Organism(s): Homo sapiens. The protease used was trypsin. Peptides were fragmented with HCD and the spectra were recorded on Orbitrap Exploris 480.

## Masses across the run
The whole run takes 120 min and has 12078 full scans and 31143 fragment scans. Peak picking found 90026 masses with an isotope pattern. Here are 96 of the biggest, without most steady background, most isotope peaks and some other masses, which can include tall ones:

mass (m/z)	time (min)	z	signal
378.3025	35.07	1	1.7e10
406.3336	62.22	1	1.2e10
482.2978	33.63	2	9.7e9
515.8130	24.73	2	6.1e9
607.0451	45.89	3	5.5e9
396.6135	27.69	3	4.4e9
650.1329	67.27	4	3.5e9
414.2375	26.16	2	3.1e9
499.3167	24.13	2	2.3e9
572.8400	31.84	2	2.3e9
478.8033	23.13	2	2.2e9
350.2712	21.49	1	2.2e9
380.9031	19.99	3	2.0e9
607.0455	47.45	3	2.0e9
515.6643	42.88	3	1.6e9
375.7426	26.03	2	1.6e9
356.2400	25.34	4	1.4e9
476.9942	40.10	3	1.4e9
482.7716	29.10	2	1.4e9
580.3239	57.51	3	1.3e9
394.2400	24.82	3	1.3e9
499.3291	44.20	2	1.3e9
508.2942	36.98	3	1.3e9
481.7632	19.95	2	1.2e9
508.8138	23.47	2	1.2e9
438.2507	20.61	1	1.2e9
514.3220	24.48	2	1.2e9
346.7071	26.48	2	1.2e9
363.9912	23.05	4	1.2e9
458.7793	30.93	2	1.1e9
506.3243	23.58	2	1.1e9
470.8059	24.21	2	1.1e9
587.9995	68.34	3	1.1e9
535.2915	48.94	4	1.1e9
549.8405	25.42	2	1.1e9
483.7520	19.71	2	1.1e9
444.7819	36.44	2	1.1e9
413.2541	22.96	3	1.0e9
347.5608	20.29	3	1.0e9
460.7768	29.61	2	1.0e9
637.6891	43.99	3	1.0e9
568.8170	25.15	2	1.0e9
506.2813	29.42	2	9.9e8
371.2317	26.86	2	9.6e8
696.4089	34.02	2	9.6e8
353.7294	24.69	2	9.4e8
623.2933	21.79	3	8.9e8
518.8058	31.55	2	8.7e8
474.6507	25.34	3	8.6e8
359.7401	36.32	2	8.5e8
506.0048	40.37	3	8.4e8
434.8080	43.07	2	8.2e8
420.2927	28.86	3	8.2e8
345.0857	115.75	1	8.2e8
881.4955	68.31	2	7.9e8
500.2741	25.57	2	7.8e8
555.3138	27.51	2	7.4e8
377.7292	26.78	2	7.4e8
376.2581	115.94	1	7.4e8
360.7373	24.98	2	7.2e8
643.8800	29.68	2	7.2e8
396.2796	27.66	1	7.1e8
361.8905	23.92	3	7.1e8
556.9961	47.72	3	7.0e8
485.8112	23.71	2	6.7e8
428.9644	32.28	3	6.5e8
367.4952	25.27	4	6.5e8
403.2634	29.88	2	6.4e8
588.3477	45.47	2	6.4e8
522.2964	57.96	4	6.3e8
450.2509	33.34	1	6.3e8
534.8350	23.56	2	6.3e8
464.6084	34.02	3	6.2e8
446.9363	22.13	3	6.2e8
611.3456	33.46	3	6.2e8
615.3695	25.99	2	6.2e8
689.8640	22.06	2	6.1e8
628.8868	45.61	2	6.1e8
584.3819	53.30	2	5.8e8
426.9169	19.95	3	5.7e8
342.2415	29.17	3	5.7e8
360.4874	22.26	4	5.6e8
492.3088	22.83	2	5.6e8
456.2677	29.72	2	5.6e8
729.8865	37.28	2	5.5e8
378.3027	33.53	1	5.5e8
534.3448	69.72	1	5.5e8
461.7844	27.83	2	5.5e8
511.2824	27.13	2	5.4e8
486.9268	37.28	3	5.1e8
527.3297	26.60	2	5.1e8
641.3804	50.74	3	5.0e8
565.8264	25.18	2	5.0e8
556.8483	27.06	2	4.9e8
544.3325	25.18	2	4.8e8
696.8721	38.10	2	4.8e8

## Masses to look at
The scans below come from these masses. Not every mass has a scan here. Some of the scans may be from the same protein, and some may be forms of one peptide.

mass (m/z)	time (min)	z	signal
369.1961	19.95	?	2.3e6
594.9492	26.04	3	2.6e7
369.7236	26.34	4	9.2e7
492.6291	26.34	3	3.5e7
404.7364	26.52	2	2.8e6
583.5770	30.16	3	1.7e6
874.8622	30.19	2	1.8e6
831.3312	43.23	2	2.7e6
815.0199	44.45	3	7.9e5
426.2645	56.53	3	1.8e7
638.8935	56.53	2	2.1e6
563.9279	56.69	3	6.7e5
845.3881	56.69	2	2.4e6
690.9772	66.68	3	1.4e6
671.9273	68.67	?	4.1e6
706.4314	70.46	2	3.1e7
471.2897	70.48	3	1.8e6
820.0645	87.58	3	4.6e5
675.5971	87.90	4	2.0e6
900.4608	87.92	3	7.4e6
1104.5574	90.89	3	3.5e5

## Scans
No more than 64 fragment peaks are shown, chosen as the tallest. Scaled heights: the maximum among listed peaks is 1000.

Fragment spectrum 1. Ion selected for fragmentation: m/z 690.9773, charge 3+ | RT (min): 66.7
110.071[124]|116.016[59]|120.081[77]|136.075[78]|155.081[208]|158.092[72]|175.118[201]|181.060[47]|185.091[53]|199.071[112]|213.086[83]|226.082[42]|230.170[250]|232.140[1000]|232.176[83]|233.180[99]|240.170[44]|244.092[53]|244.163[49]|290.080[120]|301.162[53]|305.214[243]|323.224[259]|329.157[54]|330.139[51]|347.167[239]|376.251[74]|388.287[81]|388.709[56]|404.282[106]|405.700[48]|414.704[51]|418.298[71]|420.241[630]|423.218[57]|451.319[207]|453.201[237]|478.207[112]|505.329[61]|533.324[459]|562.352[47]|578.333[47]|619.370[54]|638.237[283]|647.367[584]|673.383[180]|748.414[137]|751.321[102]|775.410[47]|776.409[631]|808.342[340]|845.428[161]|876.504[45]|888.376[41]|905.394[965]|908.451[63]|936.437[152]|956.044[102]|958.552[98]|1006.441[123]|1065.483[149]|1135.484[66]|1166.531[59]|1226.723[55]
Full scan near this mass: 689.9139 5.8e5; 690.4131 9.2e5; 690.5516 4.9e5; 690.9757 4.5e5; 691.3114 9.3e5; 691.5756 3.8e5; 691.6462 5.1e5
Hits: {"(tmtpro)-DINEC(cam)ETPGIC(cam)MN(deam)GR": "confident"}
Protein: Fibrillin-1 (FBN1, P35555)
Assignments: 175.118 [y1]; 232.140 [y2]; 347.167 [y3]; 478.207 [y4]; 638.237 [y5]; 751.321 [y6]; 808.342 [y7]; 905.394 [y8]; 453.201 [y8^2]; 1006.441 [y9]; 1135.484 [y10]; 420.241 [b1]; 533.324 [b2]; 647.367 [b3]; 776.409 [b4]; 936.437 [b5]; 1065.483 [b6]; 1166.531 [b7]; 158.092 [y1-NH3]; 329.157 [y3-H2O]; 330.139 [y3-NH3]; 888.376 [y8-NH3]; 505.329 [a2]; 619.370 [a3]; 748.414 [a4]; 908.451 [a5]; 155.081 [int PG]; 226.082 [int NE-H2O]; 244.092 [int NE]; 290.080 [int EC(cam)]; 305.214 [intact tag]

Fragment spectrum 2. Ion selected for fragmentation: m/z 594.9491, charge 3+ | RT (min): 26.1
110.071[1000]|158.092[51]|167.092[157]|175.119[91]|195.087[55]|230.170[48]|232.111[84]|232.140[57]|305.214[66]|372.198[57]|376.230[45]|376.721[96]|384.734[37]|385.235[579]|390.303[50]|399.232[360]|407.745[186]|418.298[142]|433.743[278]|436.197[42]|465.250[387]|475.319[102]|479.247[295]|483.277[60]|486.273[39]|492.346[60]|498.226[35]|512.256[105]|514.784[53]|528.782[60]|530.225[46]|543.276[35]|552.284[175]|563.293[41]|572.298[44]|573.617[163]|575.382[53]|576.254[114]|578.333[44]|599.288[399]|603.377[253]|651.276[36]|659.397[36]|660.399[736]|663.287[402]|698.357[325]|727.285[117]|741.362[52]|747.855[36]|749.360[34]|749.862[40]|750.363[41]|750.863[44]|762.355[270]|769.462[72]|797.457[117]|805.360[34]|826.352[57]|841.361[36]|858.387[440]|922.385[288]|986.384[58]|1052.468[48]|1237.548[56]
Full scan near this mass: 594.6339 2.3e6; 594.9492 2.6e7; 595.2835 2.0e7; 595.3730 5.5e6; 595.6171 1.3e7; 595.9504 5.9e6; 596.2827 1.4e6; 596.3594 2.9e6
Hits: {"(tmtpro)-IGQGHC(cam)VSGM(ox)GM(ox)GR": "confident"}
Protein: Fibrillin-1 (FBN1, P35555)
Assignments: 175.119 [y1]; 232.140 [y2]; 436.197 [y4]; 727.285 [y7]; 826.352 [y8]; 986.384 [y9]; 418.298 [b1]; 475.319 [b2]; 603.377 [b3]; 660.399 [b4]; 797.457 [b5]; 399.232 [b5^2]; 479.247 [b6^2]; 528.782 [b7^2]; 572.298 [b8^2]; 158.092 [y1-NH3]; 372.198 [y4-CH4SO]; 576.254 [y6-CH4SO]; 663.287 [y7-CH4SO]; 762.355 [y8-CH4SO]; 922.385 [y9-CH4SO]; 563.293 [b8-H2O^2]; 390.303 [a1]; 575.382 [a3]; 769.462 [a5]; 573.617 [precursor-CH4SO^3]; 110.071 [imm(H)]; 305.214 [intact tag]

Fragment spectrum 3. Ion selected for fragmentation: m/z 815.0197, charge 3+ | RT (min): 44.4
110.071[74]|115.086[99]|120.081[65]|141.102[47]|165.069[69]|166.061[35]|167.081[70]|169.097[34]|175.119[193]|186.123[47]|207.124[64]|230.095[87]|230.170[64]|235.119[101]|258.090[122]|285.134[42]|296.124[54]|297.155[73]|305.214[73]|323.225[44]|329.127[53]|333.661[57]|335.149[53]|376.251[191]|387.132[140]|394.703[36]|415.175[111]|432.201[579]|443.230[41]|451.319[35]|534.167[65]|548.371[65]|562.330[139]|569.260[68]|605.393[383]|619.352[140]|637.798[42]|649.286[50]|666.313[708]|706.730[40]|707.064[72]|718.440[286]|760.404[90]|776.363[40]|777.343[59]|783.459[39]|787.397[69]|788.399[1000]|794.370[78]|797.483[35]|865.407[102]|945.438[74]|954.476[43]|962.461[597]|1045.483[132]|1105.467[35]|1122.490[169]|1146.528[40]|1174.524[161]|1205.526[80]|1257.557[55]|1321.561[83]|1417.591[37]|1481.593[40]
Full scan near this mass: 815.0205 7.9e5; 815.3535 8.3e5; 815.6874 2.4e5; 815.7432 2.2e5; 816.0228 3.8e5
Hits: unknown

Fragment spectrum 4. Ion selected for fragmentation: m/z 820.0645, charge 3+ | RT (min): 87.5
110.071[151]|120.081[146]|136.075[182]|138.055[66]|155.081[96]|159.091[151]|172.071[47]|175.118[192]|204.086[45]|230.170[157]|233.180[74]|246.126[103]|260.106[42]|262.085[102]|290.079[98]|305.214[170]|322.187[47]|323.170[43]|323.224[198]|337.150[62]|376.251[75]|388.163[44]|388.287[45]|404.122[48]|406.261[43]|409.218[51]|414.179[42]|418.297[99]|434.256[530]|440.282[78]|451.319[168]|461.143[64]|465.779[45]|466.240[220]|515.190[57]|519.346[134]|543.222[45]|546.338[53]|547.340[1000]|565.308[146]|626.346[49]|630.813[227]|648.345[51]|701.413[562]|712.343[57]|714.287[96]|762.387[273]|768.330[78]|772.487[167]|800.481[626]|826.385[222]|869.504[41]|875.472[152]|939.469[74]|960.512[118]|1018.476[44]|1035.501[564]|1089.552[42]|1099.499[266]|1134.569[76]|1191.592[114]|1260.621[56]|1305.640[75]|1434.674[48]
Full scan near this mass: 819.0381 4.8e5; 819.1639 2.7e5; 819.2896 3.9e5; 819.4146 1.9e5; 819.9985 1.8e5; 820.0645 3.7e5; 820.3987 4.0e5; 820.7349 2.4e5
Hits: {"(tmtpro)-EIPGVC(cam)ENGVC(cam)INM(ox)VGSFR": "confident"}
Protein: Fibrillin-1 (FBN1, P35555)
Assignments: 175.118 [y1]; 322.187 [y2]; 409.218 [y3]; 466.240 [y4]; 565.308 [y5]; 712.343 [y6]; 826.385 [y7]; 939.469 [y8]; 1099.499 [y9]; 434.256 [b1]; 547.340 [b2]; 701.413 [b4]; 800.481 [b5]; 960.512 [b6]; 1089.552 [b7]; 1260.621 [b9]; 648.345 [y6-CH4SO]; 762.387 [y7-CH4SO]; 875.472 [y8-CH4SO]; 1035.501 [y9-CH4SO]; 1134.569 [y10-CH4SO]; 1191.592 [y11-CH4SO]; 1305.640 [y12-CH4SO]; 1434.674 [y13-CH4SO]; 406.261 [a1]; 519.346 [a2]; 772.487 [a5]; 155.081 [int PG]; 172.071 [int NG]; 260.106 [int VC(cam)]; 262.085 [int NM(ox)]; 290.079 [int C(cam)E]; 388.163 [int C(cam)IN]; 404.122 [int C(cam)EN]; 414.179 [int PGVC(cam)]; 461.143 [int C(cam)ENG]; 543.222 [int PGVC(cam)E]; 120.081 [imm(F)]; 305.214 [intact tag]

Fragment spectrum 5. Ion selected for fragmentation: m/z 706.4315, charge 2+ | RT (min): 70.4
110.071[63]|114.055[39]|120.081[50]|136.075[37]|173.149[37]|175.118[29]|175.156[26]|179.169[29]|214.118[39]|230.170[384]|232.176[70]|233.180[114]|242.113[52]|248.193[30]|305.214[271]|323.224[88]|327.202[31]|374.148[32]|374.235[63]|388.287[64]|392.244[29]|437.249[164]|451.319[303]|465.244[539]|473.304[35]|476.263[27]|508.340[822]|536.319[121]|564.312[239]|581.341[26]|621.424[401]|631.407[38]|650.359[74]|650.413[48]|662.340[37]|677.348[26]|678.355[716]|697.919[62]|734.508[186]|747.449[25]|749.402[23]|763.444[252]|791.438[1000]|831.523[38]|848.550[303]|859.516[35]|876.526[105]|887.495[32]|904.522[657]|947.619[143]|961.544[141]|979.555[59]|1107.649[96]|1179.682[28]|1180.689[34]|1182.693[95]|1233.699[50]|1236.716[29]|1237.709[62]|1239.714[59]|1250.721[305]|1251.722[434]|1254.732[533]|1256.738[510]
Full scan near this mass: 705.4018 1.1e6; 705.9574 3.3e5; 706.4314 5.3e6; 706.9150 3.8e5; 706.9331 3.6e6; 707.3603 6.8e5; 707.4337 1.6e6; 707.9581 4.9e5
Hits: {"(tmtpro)-C(cam)VNLIGK(tmtpro)": "confident"}
Protein: Fibrillin-1 (FBN1, P35555)
Assignments: 451.319 [y1]; 508.340 [y2]; 621.424 [y3]; 734.508 [y4]; 848.550 [y5]; 947.619 [y6]; 465.244 [b1]; 564.312 [b2]; 678.355 [b3]; 791.438 [b4]; 904.522 [b5]; 961.544 [b6]; 831.523 [y5-NH3]; 887.495 [b5-NH3]; 437.249 [a1]; 536.319 [a2]; 650.359 [a3]; 763.444 [a4]; 876.526 [a5]; 697.919 [precursor-NH3^2]; 214.118 [int VN]; 327.202 [int VNL]; 305.214 [intact tag]

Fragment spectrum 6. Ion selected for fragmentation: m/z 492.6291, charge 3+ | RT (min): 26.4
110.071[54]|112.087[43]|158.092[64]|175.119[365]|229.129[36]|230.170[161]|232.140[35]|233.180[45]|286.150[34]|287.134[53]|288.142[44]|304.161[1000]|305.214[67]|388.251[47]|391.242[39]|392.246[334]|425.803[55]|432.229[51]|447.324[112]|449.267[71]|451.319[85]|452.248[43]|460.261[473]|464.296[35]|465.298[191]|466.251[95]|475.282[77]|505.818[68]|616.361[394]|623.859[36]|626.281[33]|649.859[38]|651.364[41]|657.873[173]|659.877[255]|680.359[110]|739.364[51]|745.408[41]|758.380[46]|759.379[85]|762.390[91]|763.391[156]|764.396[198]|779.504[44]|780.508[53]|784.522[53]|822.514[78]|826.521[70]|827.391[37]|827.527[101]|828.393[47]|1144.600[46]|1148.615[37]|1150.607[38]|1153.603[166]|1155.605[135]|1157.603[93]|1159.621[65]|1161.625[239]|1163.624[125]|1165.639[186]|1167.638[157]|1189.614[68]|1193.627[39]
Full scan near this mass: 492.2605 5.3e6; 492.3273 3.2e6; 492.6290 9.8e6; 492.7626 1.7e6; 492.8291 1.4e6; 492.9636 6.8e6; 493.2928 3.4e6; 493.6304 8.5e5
Hits: {"(tmtpro)-K(tmtpro)LC(cam)PHGR": "fairly confident"}
Protein: Fibrillin-1 (FBN1, P35555)
Assignments: 175.119 [y1]; 232.140 [y2]; 466.251 [y4]; 626.281 [y5]; 739.364 [y6]; 425.803 [b2^2]; 505.818 [b3^2]; 158.092 [y1-NH3]; 110.071 [imm(H)]; 112.087 [imm(R-NH3)]; 305.214 [intact tag]

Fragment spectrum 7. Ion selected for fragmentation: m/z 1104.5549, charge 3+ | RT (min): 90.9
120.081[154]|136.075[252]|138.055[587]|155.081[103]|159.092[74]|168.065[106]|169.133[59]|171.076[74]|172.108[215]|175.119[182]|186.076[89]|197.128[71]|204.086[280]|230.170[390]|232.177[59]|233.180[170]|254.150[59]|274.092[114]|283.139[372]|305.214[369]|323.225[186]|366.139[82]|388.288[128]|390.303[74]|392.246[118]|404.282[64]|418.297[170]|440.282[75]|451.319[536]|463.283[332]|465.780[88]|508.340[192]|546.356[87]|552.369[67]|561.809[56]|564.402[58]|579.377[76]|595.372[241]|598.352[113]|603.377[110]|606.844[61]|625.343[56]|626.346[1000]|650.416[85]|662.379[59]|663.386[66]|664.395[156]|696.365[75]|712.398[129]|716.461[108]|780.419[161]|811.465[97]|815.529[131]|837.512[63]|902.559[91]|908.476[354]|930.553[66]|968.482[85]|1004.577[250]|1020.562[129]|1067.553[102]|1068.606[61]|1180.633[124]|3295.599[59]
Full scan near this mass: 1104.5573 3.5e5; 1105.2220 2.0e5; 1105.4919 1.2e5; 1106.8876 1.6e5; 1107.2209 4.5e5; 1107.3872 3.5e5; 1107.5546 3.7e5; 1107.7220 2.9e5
Hits: {"(tmtpro)-TGPC(cam)FTVISNQM(ox)C(cam)QGQLSGIVC(cam)TK(tmtpro) picked at isotope +1": "fairly confident"}
Protein: Fibrillin-1 (FBN1, P35555)
Assignments: 451.319 [y1]; 552.369 [y2]; 712.398 [y3]; 811.465 [y4]; 1068.606 [y7]; 463.283 [b2]; 968.482 [b6]; 1067.553 [b7]; 1180.633 [b8]; 120.081 [imm(F)]; 305.214 [intact tag]

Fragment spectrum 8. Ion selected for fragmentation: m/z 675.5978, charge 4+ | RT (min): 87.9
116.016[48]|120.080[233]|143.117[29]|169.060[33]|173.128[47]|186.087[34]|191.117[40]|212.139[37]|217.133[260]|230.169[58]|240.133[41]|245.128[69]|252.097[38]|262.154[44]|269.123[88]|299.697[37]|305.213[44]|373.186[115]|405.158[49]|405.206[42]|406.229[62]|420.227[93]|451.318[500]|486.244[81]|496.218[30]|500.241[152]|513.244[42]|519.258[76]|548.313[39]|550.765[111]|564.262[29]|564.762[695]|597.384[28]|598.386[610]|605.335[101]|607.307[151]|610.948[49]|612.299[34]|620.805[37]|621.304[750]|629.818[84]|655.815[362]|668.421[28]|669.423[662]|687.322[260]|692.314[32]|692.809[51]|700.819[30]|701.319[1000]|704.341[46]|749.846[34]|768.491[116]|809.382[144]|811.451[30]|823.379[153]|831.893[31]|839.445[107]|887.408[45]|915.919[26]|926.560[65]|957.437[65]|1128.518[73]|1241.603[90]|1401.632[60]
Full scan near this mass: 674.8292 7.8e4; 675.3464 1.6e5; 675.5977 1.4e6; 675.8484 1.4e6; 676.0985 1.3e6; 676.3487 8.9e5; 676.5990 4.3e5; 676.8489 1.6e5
Hits: {"(tmtpro)-GWGPHC(cam)EIC(cam)PFQGTVAFK(tmtpro)": "confident"}
Protein: Fibrillin-1 (FBN1, P35555)
Assignments: 451.318 [y1]; 598.386 [y2]; 299.697 [y2^2]; 669.423 [y3]; 768.491 [y4]; 926.560 [y6]; 548.313 [b2]; 605.335 [b3]; 839.445 [b5]; 420.227 [b5^2]; 500.241 [b6^2]; 1128.518 [b7]; 564.762 [b7^2]; 1241.603 [b8]; 621.304 [b8^2]; 1401.632 [b9]; 701.319 [b9^2]; 749.846 [b10^2]; 823.379 [b11^2]; 887.408 [b12^2]; 915.919 [b13^2]; 612.299 [b8-H2O^2]; 692.314 [b9-H2O^2]; 957.437 [b14-H2O^2]; 811.451 [a5]; 186.087 [int QG]; 217.133 [int PF-CO]; 245.128 [int PF]; 373.186 [int PFQ]; 405.158 [int C(cam)PF]; 120.080 [imm(F)]; 305.213 [intact tag]

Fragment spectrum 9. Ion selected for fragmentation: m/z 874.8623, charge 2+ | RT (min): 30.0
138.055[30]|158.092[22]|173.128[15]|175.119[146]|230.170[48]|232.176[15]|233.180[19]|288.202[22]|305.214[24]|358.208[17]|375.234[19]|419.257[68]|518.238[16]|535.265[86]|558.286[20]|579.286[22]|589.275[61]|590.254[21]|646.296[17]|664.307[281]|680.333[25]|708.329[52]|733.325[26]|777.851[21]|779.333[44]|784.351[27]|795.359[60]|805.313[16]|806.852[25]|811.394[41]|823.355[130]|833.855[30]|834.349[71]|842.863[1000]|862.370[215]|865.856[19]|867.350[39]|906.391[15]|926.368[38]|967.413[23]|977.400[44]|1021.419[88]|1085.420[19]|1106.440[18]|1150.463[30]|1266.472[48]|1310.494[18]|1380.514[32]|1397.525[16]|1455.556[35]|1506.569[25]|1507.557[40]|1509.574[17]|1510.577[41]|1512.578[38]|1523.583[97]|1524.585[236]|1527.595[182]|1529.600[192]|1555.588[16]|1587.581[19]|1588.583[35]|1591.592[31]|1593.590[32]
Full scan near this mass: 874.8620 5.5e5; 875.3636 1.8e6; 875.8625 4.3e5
Hits: {"(tmtpro)-NC(cam)EDM(ox)DEC(cam)SIR": "confident"}
Protein: Fibrillin-1 (FBN1, P35555)
Assignments: 175.119 [y1]; 288.202 [y2]; 375.234 [y3]; 535.265 [y4]; 664.307 [y5]; 779.333 [y6]; 926.368 [y7]; 419.257 [b1]; 579.286 [b2]; 708.329 [b3]; 823.355 [b4]; 1085.420 [b6]; 158.092 [y1-NH3]; 358.208 [y3-NH3]; 518.238 [y4-NH3]; 646.296 [y5-H2O]; 862.370 [y7-CH4SO]; 977.400 [y8-CH4SO]; 1106.440 [y9-CH4SO]; 1266.472 [y10-CH4SO]; 906.391 [b5-CH4SO]; 1021.419 [b6-CH4SO]; 1150.463 [b7-CH4SO]; 1310.494 [b8-CH4SO]; 1397.525 [b9-CH4SO]; 680.333 [a3]; 795.359 [a4]; 842.863 [precursor-CH4SO^2]; 865.856 [precursor-H2O^2]; 305.214 [intact tag]

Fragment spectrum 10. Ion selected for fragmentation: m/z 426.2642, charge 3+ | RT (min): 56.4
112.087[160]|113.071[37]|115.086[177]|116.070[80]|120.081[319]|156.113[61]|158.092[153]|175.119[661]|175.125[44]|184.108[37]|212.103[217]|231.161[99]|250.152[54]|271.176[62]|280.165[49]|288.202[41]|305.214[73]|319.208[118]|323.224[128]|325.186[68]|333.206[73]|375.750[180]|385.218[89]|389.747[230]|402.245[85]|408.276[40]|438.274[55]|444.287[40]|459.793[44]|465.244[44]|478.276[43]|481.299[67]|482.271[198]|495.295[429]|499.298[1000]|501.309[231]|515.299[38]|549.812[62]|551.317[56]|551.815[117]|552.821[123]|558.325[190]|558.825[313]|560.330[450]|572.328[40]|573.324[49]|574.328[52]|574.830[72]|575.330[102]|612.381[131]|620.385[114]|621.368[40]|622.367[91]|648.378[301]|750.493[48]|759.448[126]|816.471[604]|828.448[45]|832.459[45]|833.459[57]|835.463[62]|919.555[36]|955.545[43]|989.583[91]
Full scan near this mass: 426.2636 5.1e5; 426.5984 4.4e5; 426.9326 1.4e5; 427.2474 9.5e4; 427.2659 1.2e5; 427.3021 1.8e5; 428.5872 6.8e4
Hits: {"(tmtpro)-RGFIPNIR": "confident"}
Protein: Fibrillin-1 (FBN1, P35555) (or a close relative)
Assignments: 175.119 [y1]; 288.202 [y2]; 402.245 [y3]; 499.298 [y4]; 250.152 [y4^2]; 612.381 [y5]; 759.448 [y6]; 816.471 [y7]; 231.161 [b1^2]; 333.206 [b3^2]; 389.747 [b4^2]; 438.274 [b5^2]; 989.583 [b6]; 495.295 [b6^2]; 158.092 [y1-NH3]; 271.176 [y2-NH3]; 385.218 [y3-NH3]; 482.271 [y4-NH3]; 501.309 [b2-NH3]; 648.378 [b3-NH3]; 184.108 [int PN-CO]; 212.103 [int PN]; 325.186 [int IPN]; 112.087 [imm(R-NH3)]; 120.081 [imm(F)]; 305.214 [intact tag]

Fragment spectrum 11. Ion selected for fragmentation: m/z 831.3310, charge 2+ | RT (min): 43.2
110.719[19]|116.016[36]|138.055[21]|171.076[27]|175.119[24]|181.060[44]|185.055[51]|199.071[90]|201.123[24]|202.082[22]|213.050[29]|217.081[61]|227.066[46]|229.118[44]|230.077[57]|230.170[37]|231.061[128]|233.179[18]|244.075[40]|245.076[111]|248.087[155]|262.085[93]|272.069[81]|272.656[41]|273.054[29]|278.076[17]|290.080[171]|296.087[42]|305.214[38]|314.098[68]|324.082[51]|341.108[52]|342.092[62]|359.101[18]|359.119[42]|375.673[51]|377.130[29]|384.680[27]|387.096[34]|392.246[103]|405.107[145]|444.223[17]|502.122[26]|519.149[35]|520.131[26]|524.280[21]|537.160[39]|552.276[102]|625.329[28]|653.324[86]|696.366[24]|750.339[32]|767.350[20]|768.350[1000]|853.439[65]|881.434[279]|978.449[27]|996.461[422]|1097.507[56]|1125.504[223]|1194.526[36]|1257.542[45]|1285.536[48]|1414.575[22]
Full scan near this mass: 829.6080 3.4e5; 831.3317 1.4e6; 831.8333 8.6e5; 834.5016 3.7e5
Hits: {"(tmtpro)-SC(cam)TDIDEC(cam)EDN": "confident"}
Protein: Fibrillin-1 (FBN1, P35555)
Assignments: 248.087 [y2]; 377.130 [y3]; 537.160 [y4]; 392.246 [b1]; 552.276 [b2]; 653.324 [b3]; 768.350 [b4]; 881.434 [b5]; 996.461 [b6]; 1125.504 [b7]; 1285.536 [b8]; 1414.575 [b9]; 230.077 [y2-H2O]; 231.061 [y2-NH3]; 359.119 [y3-H2O]; 519.149 [y4-H2O]; 520.131 [y4-NH3]; 750.339 [b4-H2O]; 978.449 [b6-H2O]; 524.280 [a2]; 625.329 [a3]; 853.439 [a5]; 1097.507 [a7]; 1257.542 [a8]; 199.071 [int TD-H2O]; 201.123 [int DI-CO]; 217.081 [int TD]; 227.066 [int DE-H2O]; 229.118 [int DI]; 244.075 [int C(cam)T-H2O]; 245.076 [int DE]; 262.085 [int C(cam)T]; 272.069 [int EC(cam)-H2O]; 290.080 [int EC(cam)]; 387.096 [int DEC(cam)-H2O]; 405.107 [int DEC(cam)]; 305.214 [intact tag]

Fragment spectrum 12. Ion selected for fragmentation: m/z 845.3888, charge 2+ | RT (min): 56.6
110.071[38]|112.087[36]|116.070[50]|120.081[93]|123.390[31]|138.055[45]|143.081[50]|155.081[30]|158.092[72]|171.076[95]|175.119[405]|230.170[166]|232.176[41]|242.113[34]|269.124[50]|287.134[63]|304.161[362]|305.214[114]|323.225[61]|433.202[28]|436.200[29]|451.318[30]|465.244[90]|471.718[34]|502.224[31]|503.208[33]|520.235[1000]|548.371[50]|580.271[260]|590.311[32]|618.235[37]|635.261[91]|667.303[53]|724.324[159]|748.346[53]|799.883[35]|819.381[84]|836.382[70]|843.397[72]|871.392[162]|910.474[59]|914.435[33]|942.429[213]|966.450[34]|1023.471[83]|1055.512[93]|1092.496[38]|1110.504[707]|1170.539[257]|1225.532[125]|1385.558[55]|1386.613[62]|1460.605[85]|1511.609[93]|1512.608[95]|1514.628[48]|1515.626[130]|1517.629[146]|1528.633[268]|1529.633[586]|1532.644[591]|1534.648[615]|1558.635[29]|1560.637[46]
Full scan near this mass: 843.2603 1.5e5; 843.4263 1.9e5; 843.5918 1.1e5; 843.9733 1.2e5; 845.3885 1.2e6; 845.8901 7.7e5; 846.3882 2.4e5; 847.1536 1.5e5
Hits: {"(tmtpro)-C(cam)DSGFALDSEER": "confident"}
Protein: Fibrillin-1 (FBN1, P35555)
Assignments: 175.119 [y1]; 304.161 [y2]; 433.202 [y3]; 520.235 [y4]; 635.261 [y5]; 748.346 [y6]; 819.381 [y7]; 966.450 [y8]; 1023.471 [y9]; 1110.504 [y10]; 1225.532 [y11]; 465.244 [b1]; 580.271 [b2]; 667.303 [b3]; 724.324 [b4]; 871.392 [b5]; 942.429 [b6]; 1055.512 [b7]; 1170.539 [b8]; 1386.613 [b10]; 158.092 [y1-NH3]; 287.134 [y2-NH3]; 502.224 [y4-H2O]; 503.208 [y4-NH3]; 618.235 [y5-NH3]; 1092.496 [y10-H2O]; 843.397 [a5]; 914.435 [a6]; 836.382 [precursor-H2O^2]; 112.087 [imm(R-NH3)]; 120.081 [imm(F)]; 305.214 [intact tag]

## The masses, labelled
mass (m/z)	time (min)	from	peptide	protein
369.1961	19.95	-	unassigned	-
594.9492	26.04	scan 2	(tmtpro)-IGQGHC(cam)VSGM(ox)GM(ox)GR	FBN1
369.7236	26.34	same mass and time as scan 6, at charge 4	(tmtpro)-K(tmtpro)LC(cam)PHGR	FBN1
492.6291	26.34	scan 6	(tmtpro)-K(tmtpro)LC(cam)PHGR	FBN1
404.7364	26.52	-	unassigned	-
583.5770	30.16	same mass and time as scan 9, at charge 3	(tmtpro)-NC(cam)EDM(ox)DEC(cam)SIR	FBN1
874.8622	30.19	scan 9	(tmtpro)-NC(cam)EDM(ox)DEC(cam)SIR	FBN1
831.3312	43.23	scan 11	(tmtpro)-SC(cam)TDIDEC(cam)EDN	FBN1
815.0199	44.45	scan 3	unassigned	-
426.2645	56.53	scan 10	(tmtpro)-RGFIPNIR	FBN1 (or a close relative)
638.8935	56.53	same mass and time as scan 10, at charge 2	(tmtpro)-RGFIPNIR	FBN1 (or a close relative)
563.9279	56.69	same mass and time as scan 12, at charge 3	(tmtpro)-C(cam)DSGFALDSEER	FBN1
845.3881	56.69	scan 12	(tmtpro)-C(cam)DSGFALDSEER	FBN1
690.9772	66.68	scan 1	(tmtpro)-DINEC(cam)ETPGIC(cam)MN(deam)GR	FBN1
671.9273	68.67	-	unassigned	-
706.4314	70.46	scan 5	(tmtpro)-C(cam)VNLIGK(tmtpro)	FBN1
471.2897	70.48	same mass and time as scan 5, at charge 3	(tmtpro)-C(cam)VNLIGK(tmtpro)	FBN1
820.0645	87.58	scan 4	(tmtpro)-EIPGVC(cam)ENGVC(cam)INM(ox)VGSFR	FBN1
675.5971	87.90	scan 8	(tmtpro)-GWGPHC(cam)EIC(cam)PFQGTVAFK(tmtpro)	FBN1
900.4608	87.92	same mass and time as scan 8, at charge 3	(tmtpro)-GWGPHC(cam)EIC(cam)PFQGTVAFK(tmtpro)	FBN1
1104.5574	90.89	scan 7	(tmtpro)-TGPC(cam)FTVISNQM(ox)C(cam)QGQLSGIVC(cam)TK(tmtpro) picked at isotope +1	FBN1

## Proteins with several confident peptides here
- Scans 1, 2, 4, 5, 6, 7, 8, 9, 10, 11 and 12: 11 peptides of Fibrillin-1 (FBN1, P35555). These scans cover residues 183-206, 233-240, 569-579, 613-627, 1055-1066, 1171-1177, 1235-1245, 1772-1790, 2370-2394 and 2681-2694 of its 2871 residues. 1 of the peptides could also come from a close relative.